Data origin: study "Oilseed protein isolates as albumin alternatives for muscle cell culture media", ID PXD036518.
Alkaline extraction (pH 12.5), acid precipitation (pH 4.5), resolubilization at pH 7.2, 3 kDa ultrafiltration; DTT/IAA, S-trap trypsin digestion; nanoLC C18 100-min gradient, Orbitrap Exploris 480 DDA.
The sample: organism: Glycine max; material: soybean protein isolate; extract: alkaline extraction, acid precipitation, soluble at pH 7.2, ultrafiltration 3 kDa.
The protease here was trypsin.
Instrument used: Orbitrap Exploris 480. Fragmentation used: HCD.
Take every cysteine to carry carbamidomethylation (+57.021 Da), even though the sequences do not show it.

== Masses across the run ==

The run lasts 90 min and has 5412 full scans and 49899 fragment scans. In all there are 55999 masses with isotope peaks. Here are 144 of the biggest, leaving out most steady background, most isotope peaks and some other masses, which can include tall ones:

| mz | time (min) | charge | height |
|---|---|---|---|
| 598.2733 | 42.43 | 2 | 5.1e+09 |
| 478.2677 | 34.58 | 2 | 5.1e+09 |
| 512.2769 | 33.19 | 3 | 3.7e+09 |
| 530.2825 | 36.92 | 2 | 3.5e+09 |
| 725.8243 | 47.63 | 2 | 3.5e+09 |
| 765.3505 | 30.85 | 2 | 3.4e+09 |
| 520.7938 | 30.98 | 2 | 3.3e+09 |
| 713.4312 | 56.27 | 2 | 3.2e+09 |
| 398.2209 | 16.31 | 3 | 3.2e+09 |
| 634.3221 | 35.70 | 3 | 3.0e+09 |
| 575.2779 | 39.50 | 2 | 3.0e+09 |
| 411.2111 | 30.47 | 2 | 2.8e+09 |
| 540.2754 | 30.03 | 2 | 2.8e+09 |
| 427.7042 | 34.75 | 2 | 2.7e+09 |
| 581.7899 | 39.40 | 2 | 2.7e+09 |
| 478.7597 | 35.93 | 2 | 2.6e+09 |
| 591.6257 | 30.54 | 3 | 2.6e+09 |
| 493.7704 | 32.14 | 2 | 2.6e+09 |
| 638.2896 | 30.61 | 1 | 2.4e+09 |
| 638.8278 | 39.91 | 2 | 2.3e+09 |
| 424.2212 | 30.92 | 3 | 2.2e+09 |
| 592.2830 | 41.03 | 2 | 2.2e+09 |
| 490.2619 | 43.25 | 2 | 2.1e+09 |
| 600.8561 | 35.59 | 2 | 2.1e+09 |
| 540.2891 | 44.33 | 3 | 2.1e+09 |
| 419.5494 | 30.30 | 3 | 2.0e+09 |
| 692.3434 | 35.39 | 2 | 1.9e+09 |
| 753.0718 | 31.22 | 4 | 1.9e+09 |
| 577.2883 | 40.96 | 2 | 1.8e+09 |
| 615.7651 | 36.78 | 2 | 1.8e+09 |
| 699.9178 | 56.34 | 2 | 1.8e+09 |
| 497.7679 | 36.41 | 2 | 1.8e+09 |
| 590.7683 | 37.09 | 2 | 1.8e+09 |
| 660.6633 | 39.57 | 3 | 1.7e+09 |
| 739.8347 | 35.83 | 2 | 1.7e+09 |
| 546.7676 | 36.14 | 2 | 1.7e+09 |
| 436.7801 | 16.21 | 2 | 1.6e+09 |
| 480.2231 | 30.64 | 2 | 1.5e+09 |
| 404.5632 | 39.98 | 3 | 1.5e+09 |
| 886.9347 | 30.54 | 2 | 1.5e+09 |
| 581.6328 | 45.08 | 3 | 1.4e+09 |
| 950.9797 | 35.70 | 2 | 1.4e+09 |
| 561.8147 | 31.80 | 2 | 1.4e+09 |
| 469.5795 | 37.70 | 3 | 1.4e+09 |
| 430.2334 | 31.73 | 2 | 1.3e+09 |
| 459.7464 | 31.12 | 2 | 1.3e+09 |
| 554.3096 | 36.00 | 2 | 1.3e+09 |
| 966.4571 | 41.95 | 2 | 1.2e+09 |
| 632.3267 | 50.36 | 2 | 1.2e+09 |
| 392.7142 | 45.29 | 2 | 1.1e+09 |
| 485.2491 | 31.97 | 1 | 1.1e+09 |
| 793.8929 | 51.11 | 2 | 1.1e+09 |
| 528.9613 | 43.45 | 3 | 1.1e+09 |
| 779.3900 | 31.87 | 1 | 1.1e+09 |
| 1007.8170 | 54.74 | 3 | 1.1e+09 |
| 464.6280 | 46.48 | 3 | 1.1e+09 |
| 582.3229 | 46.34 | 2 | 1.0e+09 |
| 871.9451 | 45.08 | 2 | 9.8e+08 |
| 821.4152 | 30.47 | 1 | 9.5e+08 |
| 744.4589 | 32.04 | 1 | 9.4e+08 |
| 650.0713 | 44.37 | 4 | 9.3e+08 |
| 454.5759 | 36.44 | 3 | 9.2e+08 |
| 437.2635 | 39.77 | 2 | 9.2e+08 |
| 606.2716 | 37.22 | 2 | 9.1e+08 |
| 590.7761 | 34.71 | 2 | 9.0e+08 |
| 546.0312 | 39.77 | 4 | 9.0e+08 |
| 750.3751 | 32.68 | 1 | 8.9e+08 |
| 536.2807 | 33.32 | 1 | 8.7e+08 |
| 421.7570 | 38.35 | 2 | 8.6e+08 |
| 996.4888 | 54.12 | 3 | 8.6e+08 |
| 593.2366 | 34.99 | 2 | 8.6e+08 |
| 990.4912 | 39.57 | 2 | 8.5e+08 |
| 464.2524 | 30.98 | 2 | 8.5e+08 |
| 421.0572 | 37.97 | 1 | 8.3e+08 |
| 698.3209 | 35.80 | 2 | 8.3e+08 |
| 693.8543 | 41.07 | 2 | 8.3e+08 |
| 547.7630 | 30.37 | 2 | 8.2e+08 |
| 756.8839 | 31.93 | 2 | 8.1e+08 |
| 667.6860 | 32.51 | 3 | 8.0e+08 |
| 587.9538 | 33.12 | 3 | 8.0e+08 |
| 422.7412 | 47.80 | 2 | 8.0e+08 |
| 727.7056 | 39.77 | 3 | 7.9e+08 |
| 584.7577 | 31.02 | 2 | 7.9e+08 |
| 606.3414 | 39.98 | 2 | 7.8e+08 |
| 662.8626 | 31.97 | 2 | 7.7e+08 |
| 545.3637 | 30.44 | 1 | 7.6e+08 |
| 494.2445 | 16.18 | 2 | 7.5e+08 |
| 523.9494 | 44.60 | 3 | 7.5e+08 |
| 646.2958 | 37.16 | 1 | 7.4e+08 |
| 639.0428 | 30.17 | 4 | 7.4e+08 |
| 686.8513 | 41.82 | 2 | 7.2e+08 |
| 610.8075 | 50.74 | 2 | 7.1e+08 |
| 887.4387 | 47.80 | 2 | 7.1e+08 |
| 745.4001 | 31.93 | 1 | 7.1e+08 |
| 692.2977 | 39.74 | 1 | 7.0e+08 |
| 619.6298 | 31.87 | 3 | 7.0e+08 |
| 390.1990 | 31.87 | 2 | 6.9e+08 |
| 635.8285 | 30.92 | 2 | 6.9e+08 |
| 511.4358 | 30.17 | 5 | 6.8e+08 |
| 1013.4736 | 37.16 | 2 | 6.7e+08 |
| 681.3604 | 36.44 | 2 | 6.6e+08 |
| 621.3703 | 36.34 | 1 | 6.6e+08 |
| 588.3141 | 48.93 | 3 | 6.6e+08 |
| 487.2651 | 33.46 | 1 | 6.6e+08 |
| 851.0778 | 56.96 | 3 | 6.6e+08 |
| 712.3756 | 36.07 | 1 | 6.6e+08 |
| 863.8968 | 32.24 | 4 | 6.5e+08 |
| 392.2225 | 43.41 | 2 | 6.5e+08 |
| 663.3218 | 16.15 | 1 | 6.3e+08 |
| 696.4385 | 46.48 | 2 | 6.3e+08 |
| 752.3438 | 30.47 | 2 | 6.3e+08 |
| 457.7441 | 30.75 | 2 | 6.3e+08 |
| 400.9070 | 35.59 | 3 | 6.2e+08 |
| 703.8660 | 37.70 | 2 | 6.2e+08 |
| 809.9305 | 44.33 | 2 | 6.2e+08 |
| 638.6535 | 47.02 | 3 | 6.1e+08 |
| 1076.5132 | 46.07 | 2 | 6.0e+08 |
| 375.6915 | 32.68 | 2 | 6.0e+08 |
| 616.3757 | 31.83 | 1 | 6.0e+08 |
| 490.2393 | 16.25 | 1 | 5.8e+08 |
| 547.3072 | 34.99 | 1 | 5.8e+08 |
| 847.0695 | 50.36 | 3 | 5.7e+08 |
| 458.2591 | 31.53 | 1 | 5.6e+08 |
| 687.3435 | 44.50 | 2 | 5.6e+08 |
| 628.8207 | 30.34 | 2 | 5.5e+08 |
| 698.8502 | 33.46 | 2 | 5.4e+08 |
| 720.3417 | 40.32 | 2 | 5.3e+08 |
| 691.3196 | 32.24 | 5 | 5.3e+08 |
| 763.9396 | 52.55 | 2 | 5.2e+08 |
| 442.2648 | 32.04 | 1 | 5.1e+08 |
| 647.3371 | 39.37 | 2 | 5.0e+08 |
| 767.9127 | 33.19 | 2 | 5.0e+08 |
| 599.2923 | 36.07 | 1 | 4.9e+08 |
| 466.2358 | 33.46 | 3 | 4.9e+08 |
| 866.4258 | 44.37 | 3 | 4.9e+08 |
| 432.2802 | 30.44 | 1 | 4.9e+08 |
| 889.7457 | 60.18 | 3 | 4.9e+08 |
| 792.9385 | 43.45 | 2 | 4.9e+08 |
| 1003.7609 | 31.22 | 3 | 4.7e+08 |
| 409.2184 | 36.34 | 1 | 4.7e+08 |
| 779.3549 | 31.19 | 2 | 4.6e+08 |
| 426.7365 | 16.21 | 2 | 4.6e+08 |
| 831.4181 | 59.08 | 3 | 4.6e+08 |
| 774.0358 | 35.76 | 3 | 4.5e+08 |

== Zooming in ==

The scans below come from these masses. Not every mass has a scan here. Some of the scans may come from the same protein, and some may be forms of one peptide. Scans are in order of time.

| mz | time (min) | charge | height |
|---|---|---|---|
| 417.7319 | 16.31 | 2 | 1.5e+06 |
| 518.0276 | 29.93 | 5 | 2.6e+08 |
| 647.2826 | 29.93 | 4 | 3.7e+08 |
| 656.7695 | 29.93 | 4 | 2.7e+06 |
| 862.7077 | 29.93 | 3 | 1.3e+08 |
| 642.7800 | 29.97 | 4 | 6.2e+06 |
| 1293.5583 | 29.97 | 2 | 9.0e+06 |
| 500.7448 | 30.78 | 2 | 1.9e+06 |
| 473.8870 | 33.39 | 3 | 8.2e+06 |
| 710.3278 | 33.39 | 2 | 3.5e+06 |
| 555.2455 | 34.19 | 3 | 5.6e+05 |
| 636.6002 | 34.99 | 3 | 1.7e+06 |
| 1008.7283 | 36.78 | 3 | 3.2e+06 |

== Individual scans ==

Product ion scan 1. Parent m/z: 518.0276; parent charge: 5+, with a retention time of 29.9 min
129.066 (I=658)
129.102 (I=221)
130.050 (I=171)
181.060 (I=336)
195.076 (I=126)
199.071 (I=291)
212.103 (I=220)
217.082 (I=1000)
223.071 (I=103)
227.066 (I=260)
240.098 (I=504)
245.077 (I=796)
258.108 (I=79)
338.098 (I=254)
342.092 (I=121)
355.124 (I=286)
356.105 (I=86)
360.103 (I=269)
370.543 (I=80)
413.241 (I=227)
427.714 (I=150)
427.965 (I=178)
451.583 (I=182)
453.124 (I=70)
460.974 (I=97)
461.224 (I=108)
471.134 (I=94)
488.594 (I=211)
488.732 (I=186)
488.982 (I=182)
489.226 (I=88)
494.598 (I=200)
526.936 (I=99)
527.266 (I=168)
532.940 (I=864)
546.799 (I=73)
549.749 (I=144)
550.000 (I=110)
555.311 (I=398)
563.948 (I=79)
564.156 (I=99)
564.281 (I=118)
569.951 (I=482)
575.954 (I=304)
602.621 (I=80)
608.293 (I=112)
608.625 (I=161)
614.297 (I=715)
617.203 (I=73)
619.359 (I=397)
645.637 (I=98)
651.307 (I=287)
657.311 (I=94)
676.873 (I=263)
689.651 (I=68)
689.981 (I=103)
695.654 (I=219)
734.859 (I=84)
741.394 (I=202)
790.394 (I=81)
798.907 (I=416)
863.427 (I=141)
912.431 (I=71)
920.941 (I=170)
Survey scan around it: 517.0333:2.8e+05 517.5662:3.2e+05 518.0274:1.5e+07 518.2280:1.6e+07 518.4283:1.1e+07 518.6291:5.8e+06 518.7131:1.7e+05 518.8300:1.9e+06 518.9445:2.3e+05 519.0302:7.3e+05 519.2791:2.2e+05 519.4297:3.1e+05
Sequence: EQDEDEDEDEDKPRPSRPSQGK
Estimated confidence: 0.90
From: Glycinin G4 (GY4, P02858)
Interpreted peaks: 555.31 = y(10)^2 | 370.54 = y(10)^3 | 619.36 = y(11)^2 | 413.24 = y(11)^3 | 676.87 = y(12)^2 | 451.58 = y(12)^3 | 741.39 = y(13)^2 | 494.60 = y(13)^3 | 798.91 = y(14)^2 | 532.94 = y(14)^3 | 863.43 = y(15)^2 | 575.95 = y(15)^3 | 920.94 = y(16)^2 | 614.30 = y(16)^3 | 657.31 = y(17)^3 | 695.65 = y(18)^3 | 258.11 = b(2) | 617.20 = b(5) | 129.10 = y(1)-H2O | 546.80 = y(10)-NH3^2 | 790.39 = y(14)-NH3^2 | 912.43 = y(16)-NH3^2 | 240.10 = b(2)-H2O | 355.12 = b(3)-H2O | 356.11 = b(3)-NH3 | 217.08 = internal-DE-CO | 227.07 = internal-DE-H2O | 245.08 = internal-DE | 342.09 = internal-DED-H2O | 360.10 = internal-DED

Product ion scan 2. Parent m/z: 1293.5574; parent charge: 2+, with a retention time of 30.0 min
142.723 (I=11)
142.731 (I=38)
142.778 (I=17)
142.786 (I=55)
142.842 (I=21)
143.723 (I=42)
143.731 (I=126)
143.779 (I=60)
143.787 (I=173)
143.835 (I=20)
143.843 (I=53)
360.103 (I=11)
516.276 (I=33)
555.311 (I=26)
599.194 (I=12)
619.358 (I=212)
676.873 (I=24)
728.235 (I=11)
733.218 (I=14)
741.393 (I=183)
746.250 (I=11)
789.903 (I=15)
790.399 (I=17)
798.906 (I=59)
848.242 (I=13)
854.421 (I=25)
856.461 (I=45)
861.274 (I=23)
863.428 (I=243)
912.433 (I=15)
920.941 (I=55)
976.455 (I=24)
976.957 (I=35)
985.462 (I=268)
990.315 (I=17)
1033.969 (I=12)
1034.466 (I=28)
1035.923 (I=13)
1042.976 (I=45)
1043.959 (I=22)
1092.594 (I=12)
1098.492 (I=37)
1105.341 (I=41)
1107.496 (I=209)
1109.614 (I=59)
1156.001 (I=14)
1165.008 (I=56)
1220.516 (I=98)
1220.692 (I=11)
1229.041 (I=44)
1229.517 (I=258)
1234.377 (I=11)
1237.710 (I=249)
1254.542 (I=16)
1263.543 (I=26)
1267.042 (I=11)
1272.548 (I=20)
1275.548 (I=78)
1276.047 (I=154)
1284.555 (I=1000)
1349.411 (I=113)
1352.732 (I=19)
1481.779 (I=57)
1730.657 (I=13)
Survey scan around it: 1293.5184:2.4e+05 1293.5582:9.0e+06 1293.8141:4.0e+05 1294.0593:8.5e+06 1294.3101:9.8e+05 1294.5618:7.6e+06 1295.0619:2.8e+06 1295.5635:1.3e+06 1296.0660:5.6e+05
The same neutral mass as scan 1, at another charge and at about the same time. Shared peaks include that scan's y(11)^2, y(12)^2, y(13)^2, y(14)^2, y(15)^2 and y(16)^2.
Sequence: EQDEDEDEDEDKPRPSRPSQGK
Estimated confidence: 0.99
From: Glycinin G4 (GY4, P02858)
Interpreted peaks: 516.28 = y(5) | 856.46 = y(8) | 1109.61 = y(10) | 1237.71 = y(11) | 619.36 = y(11)^2 | 1352.73 = y(12) | 676.87 = y(12)^2 | 1481.78 = y(13) | 741.39 = y(13)^2 | 798.91 = y(14)^2 | 863.43 = y(15)^2 | 920.94 = y(16)^2 | 985.46 = y(17)^2 | 1042.98 = y(18)^2 | 1107.50 = y(19)^2 | 1165.01 = y(20)^2 | 1229.04 = y(21)^2 | 746.25 = b(6) | 861.27 = b(7) | 990.32 = b(8) | 1105.34 = b(9) | 1234.38 = b(10) | 1349.41 = b(11) | 1730.66 = b(14) | 1035.92 = b(17)^2 | 1220.52 = b(21)^2 | 1092.59 = y(10)-NH3 | 1220.69 = y(11)-NH3 | 789.90 = y(14)-H2O^2 | 790.40 = y(14)-NH3^2 | 854.42 = y(15)-H2O^2 | 912.43 = y(16)-NH3^2 | 976.46 = y(17)-H2O^2 | 976.96 = y(17)-NH3^2 | 1033.97 = y(18)-H2O^2 | 1034.47 = y(18)-NH3^2 | 1098.49 = y(19)-H2O^2 | 1156.00 = y(20)-H2O^2 | 599.19 = b(5)-H2O | 728.24 = b(6)-H2O | 1284.56 = precursor-H2O^2 | 360.10 = internal-DED

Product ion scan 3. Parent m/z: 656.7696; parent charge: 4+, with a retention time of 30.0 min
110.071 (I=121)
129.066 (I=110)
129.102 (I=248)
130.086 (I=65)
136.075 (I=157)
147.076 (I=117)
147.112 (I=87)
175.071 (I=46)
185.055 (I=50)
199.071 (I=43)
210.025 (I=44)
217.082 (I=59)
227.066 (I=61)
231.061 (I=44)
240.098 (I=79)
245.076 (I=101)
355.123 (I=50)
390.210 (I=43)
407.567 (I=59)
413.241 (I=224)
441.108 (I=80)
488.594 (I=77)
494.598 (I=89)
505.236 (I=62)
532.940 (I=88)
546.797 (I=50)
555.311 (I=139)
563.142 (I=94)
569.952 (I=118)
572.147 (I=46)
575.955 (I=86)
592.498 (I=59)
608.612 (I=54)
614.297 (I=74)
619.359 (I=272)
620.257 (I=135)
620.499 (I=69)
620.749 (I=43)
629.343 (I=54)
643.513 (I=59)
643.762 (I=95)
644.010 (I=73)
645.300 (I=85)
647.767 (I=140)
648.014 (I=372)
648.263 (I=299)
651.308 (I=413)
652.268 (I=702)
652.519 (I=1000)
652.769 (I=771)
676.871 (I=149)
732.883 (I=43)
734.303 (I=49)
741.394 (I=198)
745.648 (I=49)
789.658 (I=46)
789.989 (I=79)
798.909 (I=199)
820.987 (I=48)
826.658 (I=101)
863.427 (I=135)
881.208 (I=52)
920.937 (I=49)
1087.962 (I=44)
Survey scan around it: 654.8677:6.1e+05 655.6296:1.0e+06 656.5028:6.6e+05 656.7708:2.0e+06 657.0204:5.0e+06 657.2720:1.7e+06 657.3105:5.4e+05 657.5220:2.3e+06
Sequence: EQDEDEDEDEDKPRPSRPSQGK plus a calcium ion in place of two protons (+37.947 Da), site not determined
Estimated confidence: 0.40
Runners-up: something else (0.60)
From: Glycinin G4 (GY4, P02858), if the peptide is right
Interpreted peaks: 147.11 = y(1) | 555.31 = y(10)^2 | 619.36 = y(11)^2 | 413.24 = y(11)^3 | 676.87 = y(12)^2 | 741.39 = y(13)^2 | 494.60 = y(13)^3 | 798.91 = y(14)^2 | 532.94 = y(14)^3 | 863.43 = y(15)^2 | 575.96 = y(15)^3 | 920.94 = y(16)^2 | 614.30 = y(16)^3 | 789.66 = y(20)^3 | 592.50 = y(20)^4 | 826.66 = b(21)^3 | 129.10 = y(1)-H2O | 130.09 = y(1)-NH3 | 546.80 = y(10)-NH3^2 | 732.88 = y(13)-NH3^2 | 240.10 = b(2)-H2O | 881.21 = b(7)-H2O | 652.27 = precursor-H2O^4 | 652.52 = precursor-NH3^4 | 217.08 = internal-ED-CO | 227.07 = internal-ED-H2O | 245.08 = internal-ED | 652.77 = precursor-NH3^4 13C | 789.99 = y(20)^3 13C

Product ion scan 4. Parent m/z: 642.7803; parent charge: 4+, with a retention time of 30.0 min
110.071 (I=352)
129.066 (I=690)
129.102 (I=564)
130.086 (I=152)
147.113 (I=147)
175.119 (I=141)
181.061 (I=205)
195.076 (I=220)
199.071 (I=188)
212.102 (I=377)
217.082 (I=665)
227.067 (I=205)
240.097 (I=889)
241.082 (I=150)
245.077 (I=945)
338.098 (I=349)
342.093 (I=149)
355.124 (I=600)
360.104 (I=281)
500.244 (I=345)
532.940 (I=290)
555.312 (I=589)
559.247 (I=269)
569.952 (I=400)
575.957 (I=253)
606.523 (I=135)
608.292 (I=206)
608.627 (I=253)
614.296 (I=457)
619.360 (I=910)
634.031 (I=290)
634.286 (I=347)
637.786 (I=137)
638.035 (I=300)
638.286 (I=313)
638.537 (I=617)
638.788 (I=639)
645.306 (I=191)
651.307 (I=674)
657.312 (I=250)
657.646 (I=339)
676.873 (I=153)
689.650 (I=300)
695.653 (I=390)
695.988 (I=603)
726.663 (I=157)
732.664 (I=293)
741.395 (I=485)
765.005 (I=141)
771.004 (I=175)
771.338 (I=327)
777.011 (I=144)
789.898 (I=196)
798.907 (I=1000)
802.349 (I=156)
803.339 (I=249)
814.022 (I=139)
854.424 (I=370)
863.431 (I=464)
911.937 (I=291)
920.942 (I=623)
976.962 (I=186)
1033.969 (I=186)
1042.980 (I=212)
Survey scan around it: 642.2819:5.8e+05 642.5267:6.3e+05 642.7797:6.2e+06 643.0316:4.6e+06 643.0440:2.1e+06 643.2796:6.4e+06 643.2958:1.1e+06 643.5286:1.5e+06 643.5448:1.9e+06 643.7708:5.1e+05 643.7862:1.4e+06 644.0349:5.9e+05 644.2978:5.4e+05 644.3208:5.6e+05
Sequence: EQD(-h2o)EDEDEDEDKPRPSRPSQGK
Estimated confidence: 0.15
Runners-up: EQDED(-h2o)EDEDEDKPRPSRPSQGK (0.15); EQDEDE(-h2o)DEDEDKPRPSRPSQGK (0.15); EQDE(-h2o)DEDEDEDKPRPSRPSQGK (0.10); something else (0.45)
The doubt is over which residue is modified.
From: Glycinin G4 (GY4, P02858), if the peptide is right
Interpreted peaks for the leading candidate: 147.11 = y(1) | 555.31 = y(10)^2 | 619.36 = y(11)^2 | 676.87 = y(12)^2 | 741.40 = y(13)^2 | 798.91 = y(14)^2 | 532.94 = y(14)^3 | 863.43 = y(15)^2 | 575.96 = y(15)^3 | 920.94 = y(16)^2 | 614.30 = y(16)^3 | 657.31 = y(17)^3 | 1042.98 = y(18)^2 | 695.65 = y(18)^3 | 771.00 = y(20)^3 | 355.12 = b(3) | 129.10 = y(1)-H2O | 130.09 = y(1)-NH3 | 789.90 = y(14)-H2O^2 | 854.42 = y(15)-H2O^2 | 911.94 = y(16)-H2O^2 | 1033.97 = y(18)-H2O^2 | 240.10 = b(2)-H2O | 241.08 = b(2)-NH3 | 338.10 = b(3)-NH3 | 199.07 = internal-D(-h2o)E-CO | 217.08 = internal-ED-CO | 227.07 = internal-D(-h2o)E | 245.08 = internal-ED | 342.09 = internal-D(-h2o)ED | 360.10 = internal-DED | 657.65 = y(17)^3 13C | 695.99 = y(18)^3 13C | 771.34 = y(20)^3 13C

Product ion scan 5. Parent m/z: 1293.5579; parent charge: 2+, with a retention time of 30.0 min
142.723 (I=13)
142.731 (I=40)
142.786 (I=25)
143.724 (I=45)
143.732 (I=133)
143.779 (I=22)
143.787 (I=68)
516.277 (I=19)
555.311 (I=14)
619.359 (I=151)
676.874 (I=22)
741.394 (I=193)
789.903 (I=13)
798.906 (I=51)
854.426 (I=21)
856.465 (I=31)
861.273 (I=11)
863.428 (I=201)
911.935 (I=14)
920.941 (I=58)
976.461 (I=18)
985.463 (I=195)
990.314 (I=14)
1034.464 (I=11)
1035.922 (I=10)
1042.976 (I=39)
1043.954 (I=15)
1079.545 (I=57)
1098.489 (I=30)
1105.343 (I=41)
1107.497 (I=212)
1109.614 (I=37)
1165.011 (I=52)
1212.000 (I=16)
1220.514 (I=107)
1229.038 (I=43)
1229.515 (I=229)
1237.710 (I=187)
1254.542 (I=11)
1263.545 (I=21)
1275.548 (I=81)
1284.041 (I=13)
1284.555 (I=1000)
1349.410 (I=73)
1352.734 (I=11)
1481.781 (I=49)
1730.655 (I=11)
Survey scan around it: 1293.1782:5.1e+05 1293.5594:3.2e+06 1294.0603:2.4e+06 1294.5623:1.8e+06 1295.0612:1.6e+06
Same neutral mass as scan 1, in a different charge state and at about the same time. The peaks in common include that scan's y(11)^2, y(12)^2, y(13)^2, y(14)^2, y(15)^2 and y(16)^2.
Sequence: EQDEDEDEDEDKPRPSRPSQGK
Estimated confidence: 0.99
From: Glycinin G4 (GY4, P02858)
Interpreted peaks: 516.28 = y(5) | 856.47 = y(8) | 1109.61 = y(10) | 1237.71 = y(11) | 619.36 = y(11)^2 | 1352.73 = y(12) | 676.87 = y(12)^2 | 1481.78 = y(13) | 741.39 = y(13)^2 | 798.91 = y(14)^2 | 863.43 = y(15)^2 | 920.94 = y(16)^2 | 985.46 = y(17)^2 | 1042.98 = y(18)^2 | 1107.50 = y(19)^2 | 1165.01 = y(20)^2 | 1229.04 = y(21)^2 | 861.27 = b(7) | 990.31 = b(8) | 1105.34 = b(9) | 1349.41 = b(11) | 1730.66 = b(14) | 1035.92 = b(17)^2 | 1220.51 = b(21)^2 | 789.90 = y(14)-H2O^2 | 854.43 = y(15)-H2O^2 | 911.94 = y(16)-H2O^2 | 976.46 = y(17)-H2O^2 | 1034.46 = y(18)-NH3^2 | 1098.49 = y(19)-H2O^2 | 1212.00 = b(21)-NH3^2 | 1284.56 = precursor-H2O^2

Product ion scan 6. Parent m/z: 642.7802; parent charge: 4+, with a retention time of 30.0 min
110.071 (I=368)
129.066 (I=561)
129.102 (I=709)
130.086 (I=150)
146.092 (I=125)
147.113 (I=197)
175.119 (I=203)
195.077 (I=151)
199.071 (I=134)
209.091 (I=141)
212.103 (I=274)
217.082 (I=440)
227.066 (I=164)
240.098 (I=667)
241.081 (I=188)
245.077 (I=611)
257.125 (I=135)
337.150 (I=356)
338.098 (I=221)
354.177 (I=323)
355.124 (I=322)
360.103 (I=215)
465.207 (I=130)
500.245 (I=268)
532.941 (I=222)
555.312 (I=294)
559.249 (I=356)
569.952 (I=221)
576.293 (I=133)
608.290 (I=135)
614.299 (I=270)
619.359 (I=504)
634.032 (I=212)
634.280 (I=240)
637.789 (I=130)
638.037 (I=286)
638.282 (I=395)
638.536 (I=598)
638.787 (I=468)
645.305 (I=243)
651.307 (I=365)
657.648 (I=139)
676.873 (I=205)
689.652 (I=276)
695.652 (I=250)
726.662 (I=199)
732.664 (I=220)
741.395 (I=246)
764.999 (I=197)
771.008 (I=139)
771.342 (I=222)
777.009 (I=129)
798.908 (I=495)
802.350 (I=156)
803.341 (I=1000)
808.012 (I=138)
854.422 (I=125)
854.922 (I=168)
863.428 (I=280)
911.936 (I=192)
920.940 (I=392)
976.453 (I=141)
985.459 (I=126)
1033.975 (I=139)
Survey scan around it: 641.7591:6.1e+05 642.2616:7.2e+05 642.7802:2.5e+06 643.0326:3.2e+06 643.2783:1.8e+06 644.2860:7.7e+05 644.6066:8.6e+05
Sequence: EQDED(-h2o)EDEDEDKPRPSRPSQGK
Estimated confidence: 0.25
Runners-up: EQDEDE(-h2o)DEDEDKPRPSRPSQGK (0.20); EQDEDED(-h2o)EDEDKPRPSRPSQGK (0.15); EQDEDEDE(-h2o)DEDKPRPSRPSQGK (0.15); something else (0.25)
The doubt is over which residue is modified.
From: Glycinin G4 (GY4, P02858), if the peptide is right
Interpreted peaks for the leading candidate: 147.11 = y(1) | 555.31 = y(10)^2 | 619.36 = y(11)^2 | 676.87 = y(12)^2 | 741.40 = y(13)^2 | 798.91 = y(14)^2 | 532.94 = y(14)^3 | 863.43 = y(15)^2 | 920.94 = y(16)^2 | 614.30 = y(16)^3 | 985.46 = y(17)^2 | 1033.98 = y(18)^2 | 689.65 = y(18)^3 | 732.66 = y(19)^3 | 771.01 = y(20)^3 | 808.01 = b(21)^3 | 129.10 = y(1)-H2O | 130.09 = y(1)-NH3 | 854.42 = y(15)-H2O^2 | 854.92 = y(15)-NH3^2 | 911.94 = y(16)-H2O^2 | 976.45 = y(17)-H2O^2 | 240.10 = b(2)-H2O | 241.08 = b(2)-NH3 | 355.12 = b(3)-H2O | 638.28 = precursor-H2O^4 | 199.07 = internal-ED(-h2o)-CO | 217.08 = internal-DE-CO | 227.07 = internal-ED(-h2o) | 245.08 = internal-DE | 360.10 = internal-DED | 638.54 = precursor-H2O^4 13C | 638.79 = precursor-H2O^4 13C2 | 771.34 = y(20)^3 13C

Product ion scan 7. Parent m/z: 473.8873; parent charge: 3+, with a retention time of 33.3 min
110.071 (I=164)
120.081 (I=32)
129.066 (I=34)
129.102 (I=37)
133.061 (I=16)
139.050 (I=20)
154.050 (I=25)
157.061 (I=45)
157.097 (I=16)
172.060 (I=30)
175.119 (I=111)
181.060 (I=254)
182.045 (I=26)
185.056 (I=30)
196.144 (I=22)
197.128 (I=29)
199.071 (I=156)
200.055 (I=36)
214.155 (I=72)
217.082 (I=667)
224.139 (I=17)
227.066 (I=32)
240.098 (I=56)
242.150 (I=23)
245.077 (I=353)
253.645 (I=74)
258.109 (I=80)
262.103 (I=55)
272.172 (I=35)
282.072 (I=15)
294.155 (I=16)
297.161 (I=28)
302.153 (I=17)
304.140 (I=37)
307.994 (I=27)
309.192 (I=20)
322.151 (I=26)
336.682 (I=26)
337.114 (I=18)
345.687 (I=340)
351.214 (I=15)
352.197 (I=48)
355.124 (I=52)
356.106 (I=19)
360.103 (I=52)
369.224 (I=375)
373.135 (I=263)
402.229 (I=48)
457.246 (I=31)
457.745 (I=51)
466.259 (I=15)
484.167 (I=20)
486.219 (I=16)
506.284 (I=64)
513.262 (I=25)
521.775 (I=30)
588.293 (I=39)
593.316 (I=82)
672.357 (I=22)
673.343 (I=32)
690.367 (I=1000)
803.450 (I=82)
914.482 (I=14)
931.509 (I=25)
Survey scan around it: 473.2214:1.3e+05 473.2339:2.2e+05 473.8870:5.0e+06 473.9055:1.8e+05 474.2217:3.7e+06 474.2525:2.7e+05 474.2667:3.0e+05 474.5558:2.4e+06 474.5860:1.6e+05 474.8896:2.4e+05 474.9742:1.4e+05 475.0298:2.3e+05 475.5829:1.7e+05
Sequence: DEDEQIPSHPPR
Estimated confidence: 0.99
From: Glycinin G4 (GY4, P02858)
Interpreted peaks: 175.12 = y(1) | 272.17 = y(2) | 369.22 = y(3) | 506.28 = y(4) | 253.65 = y(4)^2 | 593.32 = y(5) | 297.16 = y(5)^2 | 690.37 = y(6) | 345.69 = y(6)^2 | 803.45 = y(7) | 402.23 = y(7)^2 | 931.51 = y(8) | 466.26 = y(8)^2 | 588.29 = y(10)^2 | 245.08 = b(2) | 360.10 = b(3) | 351.21 = y(3)-H2O | 352.20 = y(3)-NH3 | 672.36 = y(6)-H2O | 673.34 = y(6)-NH3 | 336.68 = y(6)-H2O^2 | 914.48 = y(8)-NH3 | 457.75 = y(8)-NH3^2 | 521.78 = y(9)-H2O^2 | 227.07 = b(2)-H2O | 217.08 = a(2) | 214.16 = internal-QI-CO | 240.10 = internal-EQ-H2O | 242.15 = internal-QI | 258.11 = internal-EQ | 304.14 = internal-PSH-H2O | 322.15 = internal-PSH | 355.12 = internal-DEQ-H2O | 373.14 = internal-DEQ | 486.22 = internal-DEQI | 110.07 = H immonium

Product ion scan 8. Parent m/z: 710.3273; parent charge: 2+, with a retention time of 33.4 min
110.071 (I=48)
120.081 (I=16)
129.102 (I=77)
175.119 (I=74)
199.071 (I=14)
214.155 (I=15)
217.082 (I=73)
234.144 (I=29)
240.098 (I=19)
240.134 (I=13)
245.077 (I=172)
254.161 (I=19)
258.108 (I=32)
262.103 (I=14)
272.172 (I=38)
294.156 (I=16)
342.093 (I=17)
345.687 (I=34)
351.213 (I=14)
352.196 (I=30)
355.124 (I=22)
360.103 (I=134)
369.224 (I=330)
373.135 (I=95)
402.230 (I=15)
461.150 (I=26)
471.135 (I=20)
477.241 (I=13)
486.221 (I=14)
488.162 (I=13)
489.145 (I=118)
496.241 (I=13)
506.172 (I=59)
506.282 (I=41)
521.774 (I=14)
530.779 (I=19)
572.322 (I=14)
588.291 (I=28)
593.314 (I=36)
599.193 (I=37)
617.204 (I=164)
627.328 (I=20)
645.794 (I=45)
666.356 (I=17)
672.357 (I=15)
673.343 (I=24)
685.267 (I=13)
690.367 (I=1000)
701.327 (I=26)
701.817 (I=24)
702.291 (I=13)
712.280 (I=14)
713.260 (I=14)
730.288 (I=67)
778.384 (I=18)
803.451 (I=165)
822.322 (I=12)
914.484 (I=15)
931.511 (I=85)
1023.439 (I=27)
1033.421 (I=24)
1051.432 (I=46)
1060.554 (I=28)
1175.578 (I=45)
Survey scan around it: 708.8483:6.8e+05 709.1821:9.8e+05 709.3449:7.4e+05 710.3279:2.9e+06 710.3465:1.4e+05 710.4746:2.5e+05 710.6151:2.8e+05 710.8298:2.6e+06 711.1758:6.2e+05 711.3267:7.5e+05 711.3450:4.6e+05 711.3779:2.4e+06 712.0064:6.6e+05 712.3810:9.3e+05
Same neutral mass as scan 7, at another charge and at about the same time. Recurring here: that scan's y(4), y(5), y(6), y(6)^2, y(7), y(7)^2, y(8) and y(10)^2.
Sequence: DEDEQIPSHPPR
Estimated confidence: 0.99
From: Glycinin G4 (GY4, P02858)
Interpreted peaks: 175.12 = y(1) | 272.17 = y(2) | 369.22 = y(3) | 506.28 = y(4) | 593.31 = y(5) | 690.37 = y(6) | 345.69 = y(6)^2 | 803.45 = y(7) | 402.23 = y(7)^2 | 931.51 = y(8) | 1060.55 = y(9) | 530.78 = y(9)^2 | 1175.58 = y(10) | 588.29 = y(10)^2 | 245.08 = b(2) | 360.10 = b(3) | 489.15 = b(4) | 617.20 = b(5) | 730.29 = b(6) | 1051.43 = b(9) | 254.16 = y(2)-H2O | 351.21 = y(3)-H2O | 352.20 = y(3)-NH3 | 672.36 = y(6)-H2O | 673.34 = y(6)-NH3 | 914.48 = y(8)-NH3 | 521.77 = y(9)-H2O^2 | 342.09 = b(3)-H2O | 471.14 = b(4)-H2O | 599.19 = b(5)-H2O | 712.28 = b(6)-H2O | 713.26 = b(6)-NH3 | 1033.42 = b(9)-H2O | 217.08 = a(2) | 461.15 = a(4) | 702.29 = a(6) | 1023.44 = a(9) | 701.33 = precursor-H2O^2 | 701.82 = precursor-NH3^2 | 240.10 = internal-EQ-H2O | 258.11 = internal-EQ | 355.12 = internal-DEQ-H2O | 373.14 = internal-DEQ | 486.22 = internal-DEQI | 110.07 = H immonium

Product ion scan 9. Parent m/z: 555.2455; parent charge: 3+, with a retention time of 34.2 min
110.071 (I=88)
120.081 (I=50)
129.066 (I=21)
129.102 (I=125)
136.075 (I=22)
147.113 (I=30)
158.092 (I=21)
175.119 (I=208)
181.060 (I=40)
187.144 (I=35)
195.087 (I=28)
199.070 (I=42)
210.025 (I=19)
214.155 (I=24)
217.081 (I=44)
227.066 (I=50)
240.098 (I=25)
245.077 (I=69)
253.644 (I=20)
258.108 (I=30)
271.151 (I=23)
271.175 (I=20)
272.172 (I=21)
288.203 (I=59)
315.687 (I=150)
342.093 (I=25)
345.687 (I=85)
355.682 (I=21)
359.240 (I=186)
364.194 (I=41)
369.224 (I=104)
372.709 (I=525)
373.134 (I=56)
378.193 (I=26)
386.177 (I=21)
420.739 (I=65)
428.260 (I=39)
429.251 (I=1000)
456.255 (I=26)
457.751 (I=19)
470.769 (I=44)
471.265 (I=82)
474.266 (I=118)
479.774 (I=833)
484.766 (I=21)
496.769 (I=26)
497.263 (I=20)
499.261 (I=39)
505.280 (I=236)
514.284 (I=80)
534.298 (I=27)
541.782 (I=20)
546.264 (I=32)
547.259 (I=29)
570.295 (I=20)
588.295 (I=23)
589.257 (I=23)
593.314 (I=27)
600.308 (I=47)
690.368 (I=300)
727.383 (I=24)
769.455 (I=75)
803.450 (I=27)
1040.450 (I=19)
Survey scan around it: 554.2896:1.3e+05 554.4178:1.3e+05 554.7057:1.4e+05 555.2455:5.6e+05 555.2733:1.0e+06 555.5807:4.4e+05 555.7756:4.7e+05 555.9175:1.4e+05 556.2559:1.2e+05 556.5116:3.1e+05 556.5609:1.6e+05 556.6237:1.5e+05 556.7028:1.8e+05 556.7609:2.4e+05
Compared with scan 7, this peptide measures about 244.07 Da heavier. Recurring here: that scan's y(2), y(3), y(4)^2, y(5), y(6), y(6)^2, y(7) and y(10)^2.
Sequence: EDDEDEQIPSHPPR
Estimated confidence: 0.99
From: Glycinin G4 (GY4, P02858)
Interpreted peaks: 175.12 = y(1) | 272.17 = y(2) | 369.22 = y(3) | 253.64 = y(4)^2 | 593.31 = y(5) | 690.37 = y(6) | 345.69 = y(6)^2 | 803.45 = y(7) | 588.30 = y(10)^2 | 245.08 = b(2) | 158.09 = y(1)-NH3 | 457.75 = y(8)-NH3^2 | 227.07 = b(2)-H2O | 342.09 = b(3)-H2O | 217.08 = a(2) | 110.07 = H immonium

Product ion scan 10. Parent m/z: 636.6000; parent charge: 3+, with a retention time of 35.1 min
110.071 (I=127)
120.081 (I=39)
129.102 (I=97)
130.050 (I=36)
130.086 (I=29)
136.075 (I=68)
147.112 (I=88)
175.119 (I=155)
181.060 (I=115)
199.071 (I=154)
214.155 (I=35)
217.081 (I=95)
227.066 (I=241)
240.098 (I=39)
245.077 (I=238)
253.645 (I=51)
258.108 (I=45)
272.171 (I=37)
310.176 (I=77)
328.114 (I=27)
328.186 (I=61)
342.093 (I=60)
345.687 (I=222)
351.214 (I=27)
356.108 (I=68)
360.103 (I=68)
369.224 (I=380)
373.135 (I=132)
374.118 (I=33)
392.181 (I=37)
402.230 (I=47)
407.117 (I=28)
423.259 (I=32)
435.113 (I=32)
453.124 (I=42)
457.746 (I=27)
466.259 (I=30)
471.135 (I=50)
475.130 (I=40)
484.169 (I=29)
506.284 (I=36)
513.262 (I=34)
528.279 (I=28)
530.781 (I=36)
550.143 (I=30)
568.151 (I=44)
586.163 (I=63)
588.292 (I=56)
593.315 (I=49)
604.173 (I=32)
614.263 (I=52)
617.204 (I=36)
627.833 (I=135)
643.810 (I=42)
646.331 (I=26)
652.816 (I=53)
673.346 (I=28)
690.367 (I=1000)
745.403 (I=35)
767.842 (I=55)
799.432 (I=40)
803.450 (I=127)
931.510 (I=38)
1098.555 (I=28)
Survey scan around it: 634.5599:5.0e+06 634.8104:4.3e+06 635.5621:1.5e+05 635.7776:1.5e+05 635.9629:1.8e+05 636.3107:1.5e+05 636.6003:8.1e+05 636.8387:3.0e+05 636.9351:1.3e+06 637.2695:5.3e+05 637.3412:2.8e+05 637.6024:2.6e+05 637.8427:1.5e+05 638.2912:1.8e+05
Compared with scan 9, the neutral mass is about 244.06 Da heavier. Shared peaks include scan 9's y(2), y(3), y(4)^2, y(5), y(6), y(6)^2, y(7) and y(10)^2.
Sequence: EDEDDEDEQIPSHPPR
Estimated confidence: 0.99
From: Glycinin G4 (GY4, P02858)
Interpreted peaks: 175.12 = y(1) | 272.17 = y(2) | 369.22 = y(3) | 506.28 = y(4) | 253.65 = y(4)^2 | 593.32 = y(5) | 690.37 = y(6) | 345.69 = y(6)^2 | 803.45 = y(7) | 402.23 = y(7)^2 | 931.51 = y(8) | 466.26 = y(8)^2 | 530.78 = y(9)^2 | 588.29 = y(10)^2 | 652.82 = y(11)^2 | 767.84 = y(13)^2 | 245.08 = b(2) | 374.12 = b(3) | 604.17 = b(5) | 351.21 = y(3)-H2O | 673.35 = y(6)-NH3 | 457.75 = y(8)-NH3^2 | 643.81 = y(11)-H2O^2 | 227.07 = b(2)-H2O | 356.11 = b(3)-H2O | 471.14 = b(4)-H2O | 586.16 = b(5)-H2O | 217.08 = a(2) | 240.10 = internal-EQ-H2O | 258.11 = internal-EQ | 342.09 = internal-DED-H2O | 360.10 = internal-DED | 373.14 = internal-DEQ | 475.13 = internal-DEDD | 110.07 = H immonium

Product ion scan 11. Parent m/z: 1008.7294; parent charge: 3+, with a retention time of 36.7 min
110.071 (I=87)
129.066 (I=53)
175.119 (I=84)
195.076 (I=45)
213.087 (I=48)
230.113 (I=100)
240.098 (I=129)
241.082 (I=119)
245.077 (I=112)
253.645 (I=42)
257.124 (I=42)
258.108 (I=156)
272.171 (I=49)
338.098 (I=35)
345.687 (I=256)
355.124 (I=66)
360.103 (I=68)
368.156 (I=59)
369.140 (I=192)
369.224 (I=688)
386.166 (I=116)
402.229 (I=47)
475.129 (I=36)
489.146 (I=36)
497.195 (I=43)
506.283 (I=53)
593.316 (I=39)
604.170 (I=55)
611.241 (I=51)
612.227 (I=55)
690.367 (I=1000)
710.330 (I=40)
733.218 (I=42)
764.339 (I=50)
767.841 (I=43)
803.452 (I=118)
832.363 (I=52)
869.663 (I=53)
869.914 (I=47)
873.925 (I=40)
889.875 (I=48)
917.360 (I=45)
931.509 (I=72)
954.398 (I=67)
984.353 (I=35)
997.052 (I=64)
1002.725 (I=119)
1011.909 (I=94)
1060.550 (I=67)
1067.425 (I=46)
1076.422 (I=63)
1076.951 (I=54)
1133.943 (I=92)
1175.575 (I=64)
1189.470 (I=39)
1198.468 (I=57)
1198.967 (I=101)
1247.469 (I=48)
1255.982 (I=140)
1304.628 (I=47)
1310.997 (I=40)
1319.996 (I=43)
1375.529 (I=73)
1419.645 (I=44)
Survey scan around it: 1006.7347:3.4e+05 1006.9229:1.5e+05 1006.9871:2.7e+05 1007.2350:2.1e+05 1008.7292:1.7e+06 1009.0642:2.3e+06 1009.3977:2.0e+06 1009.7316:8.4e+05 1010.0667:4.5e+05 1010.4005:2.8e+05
Against scan 10, the neutral mass is about 1116.39 Da heavier. Recurring here: that scan's y(4)^2, y(5), y(6), y(6)^2, y(7), y(7)^2, y(8) and y(13)^2.
Sequence: QEQQDEDEDEDEDDEDEQIPSHPPR
Estimated confidence: 0.99
From: Glycinin G4 (GY4, P02858)
Interpreted peaks: 175.12 = y(1) | 272.17 = y(2) | 369.22 = y(3) | 506.28 = y(4) | 253.65 = y(4)^2 | 593.32 = y(5) | 690.37 = y(6) | 345.69 = y(6)^2 | 803.45 = y(7) | 402.23 = y(7)^2 | 931.51 = y(8) | 1060.55 = y(9) | 1175.58 = y(10) | 1304.63 = y(11) | 1419.65 = y(12) | 710.33 = y(12)^2 | 767.84 = y(13)^2 | 832.36 = y(14)^2 | 889.88 = y(15)^2 | 954.40 = y(16)^2 | 1011.91 = y(17)^2 | 1076.42 = y(18)^2 | 1133.94 = y(19)^2 | 1198.47 = y(20)^2 | 1255.98 = y(21)^2 | 258.11 = b(2) | 386.17 = b(3) | 1067.43 = y(18)-H2O^2 | 1189.47 = y(20)-H2O^2 | 1247.47 = y(21)-NH3^2 | 1311.00 = y(22)-H2O^2 | 1375.53 = y(23)-NH3^2 | 240.10 = b(2)-H2O | 241.08 = b(2)-NH3 | 368.16 = b(3)-H2O | 369.14 = b(3)-NH3 | 497.20 = b(4)-NH3 | 611.24 = b(5)-H2O | 612.23 = b(5)-NH3 | 984.35 = b(8)-H2O | 230.11 = a(2) | 1002.73 = precursor-H2O^3 | 245.08 = internal-DE | 257.12 = internal-QQ | 360.10 = internal-DED | 475.13 = internal-DEDD | 489.15 = internal-DEDE | 110.07 = H immonium | 1198.97 = y(20)^2 13C

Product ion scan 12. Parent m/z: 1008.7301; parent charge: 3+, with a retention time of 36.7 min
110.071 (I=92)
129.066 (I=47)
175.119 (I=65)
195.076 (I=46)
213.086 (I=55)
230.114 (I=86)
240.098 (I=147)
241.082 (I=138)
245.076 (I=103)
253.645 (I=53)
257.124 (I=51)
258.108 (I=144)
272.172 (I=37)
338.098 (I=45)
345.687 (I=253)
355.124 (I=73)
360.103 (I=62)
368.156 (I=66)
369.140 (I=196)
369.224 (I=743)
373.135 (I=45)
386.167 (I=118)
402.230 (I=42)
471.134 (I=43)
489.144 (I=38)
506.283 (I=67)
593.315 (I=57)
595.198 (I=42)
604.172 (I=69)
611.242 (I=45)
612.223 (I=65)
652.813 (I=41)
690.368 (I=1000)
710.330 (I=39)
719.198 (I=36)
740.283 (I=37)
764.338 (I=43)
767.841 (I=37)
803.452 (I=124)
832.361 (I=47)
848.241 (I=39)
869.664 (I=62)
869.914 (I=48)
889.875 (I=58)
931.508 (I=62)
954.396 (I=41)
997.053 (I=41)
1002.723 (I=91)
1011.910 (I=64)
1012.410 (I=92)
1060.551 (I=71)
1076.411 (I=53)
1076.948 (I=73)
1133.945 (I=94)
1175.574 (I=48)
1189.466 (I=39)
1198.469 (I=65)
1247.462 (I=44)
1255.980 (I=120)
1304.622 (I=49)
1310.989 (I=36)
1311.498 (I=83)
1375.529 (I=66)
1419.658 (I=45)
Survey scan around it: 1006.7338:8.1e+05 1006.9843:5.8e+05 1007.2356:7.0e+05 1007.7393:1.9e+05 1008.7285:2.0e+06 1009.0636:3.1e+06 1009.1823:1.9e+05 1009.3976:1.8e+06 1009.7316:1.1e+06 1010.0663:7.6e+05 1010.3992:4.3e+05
Same precursor as scan 11 and at about the same time. Recurring here: that scan's y(13)^2, y(14)^2, y(15)^2, y(16)^2, y(17)^2, y(19)^2, y(20)^2 and y(21)^2.
Sequence: QEQQDEDEDEDEDDEDEQIPSHPPR
Estimated confidence: 0.99
From: Glycinin G4 (GY4, P02858)
Interpreted peaks: 175.12 = y(1) | 272.17 = y(2) | 369.22 = y(3) | 506.28 = y(4) | 253.65 = y(4)^2 | 593.32 = y(5) | 690.37 = y(6) | 345.69 = y(6)^2 | 803.45 = y(7) | 402.23 = y(7)^2 | 931.51 = y(8) | 1060.55 = y(9) | 1175.57 = y(10) | 1304.62 = y(11) | 652.81 = y(11)^2 | 1419.66 = y(12) | 710.33 = y(12)^2 | 767.84 = y(13)^2 | 832.36 = y(14)^2 | 889.88 = y(15)^2 | 954.40 = y(16)^2 | 1011.91 = y(17)^2 | 1133.95 = y(19)^2 | 1198.47 = y(20)^2 | 1255.98 = y(21)^2 | 258.11 = b(2) | 386.17 = b(3) | 1189.47 = y(20)-H2O^2 | 1247.46 = y(21)-NH3^2 | 1311.50 = y(22)-NH3^2 | 1375.53 = y(23)-NH3^2 | 240.10 = b(2)-H2O | 241.08 = b(2)-NH3 | 368.16 = b(3)-H2O | 369.14 = b(3)-NH3 | 611.24 = b(5)-H2O | 612.22 = b(5)-NH3 | 740.28 = b(6)-H2O | 230.11 = a(2) | 1002.72 = precursor-H2O^3 | 245.08 = internal-DE | 257.12 = internal-QQ | 355.12 = internal-QDE-H2O | 360.10 = internal-DED | 373.14 = internal-QDE | 489.14 = internal-DEDE | 110.07 = H immonium | 1012.41 = y(17)^2 13C

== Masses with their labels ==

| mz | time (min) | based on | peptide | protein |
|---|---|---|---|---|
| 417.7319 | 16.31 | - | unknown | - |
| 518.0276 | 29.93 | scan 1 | EQDEDEDEDEDKPRPSRPSQGK | GY4 |
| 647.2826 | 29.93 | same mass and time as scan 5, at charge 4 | EQDEDEDEDEDKPRPSRPSQGK | GY4 |
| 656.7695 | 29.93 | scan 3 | EQDEDEDEDEDKPRPSRPSQGK + a calcium ion in place of two protons (+37.947 Da) (site open) (only a guess) | GY4, if the peptide is right |
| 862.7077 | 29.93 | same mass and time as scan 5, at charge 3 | EQDEDEDEDEDKPRPSRPSQGK | GY4 |
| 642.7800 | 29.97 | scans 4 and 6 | EQDED(-h2o)EDEDEDKPRPSRPSQGK (only a guess) | GY4, if the peptide is right |
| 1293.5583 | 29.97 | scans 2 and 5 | EQDEDEDEDEDKPRPSRPSQGK | GY4 |
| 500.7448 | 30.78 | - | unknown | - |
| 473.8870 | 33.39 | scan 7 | DEDEQIPSHPPR | GY4 |
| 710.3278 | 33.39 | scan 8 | DEDEQIPSHPPR | GY4 |
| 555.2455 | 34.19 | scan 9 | EDDEDEQIPSHPPR | GY4 |
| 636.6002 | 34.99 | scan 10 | EDEDDEDEQIPSHPPR | GY4 |
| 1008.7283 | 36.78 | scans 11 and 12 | QEQQDEDEDEDEDDEDEQIPSHPPR | GY4 |

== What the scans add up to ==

- Scans 1, 2, 5, 7, 8, 9, 10, 11 and 12: 5 peptides of Glycinin G4 (GY4, P02858). These scans cover residues 277-301 and 309-330 of its 563 residues. Scans 3, 4 and 6 may belong here too.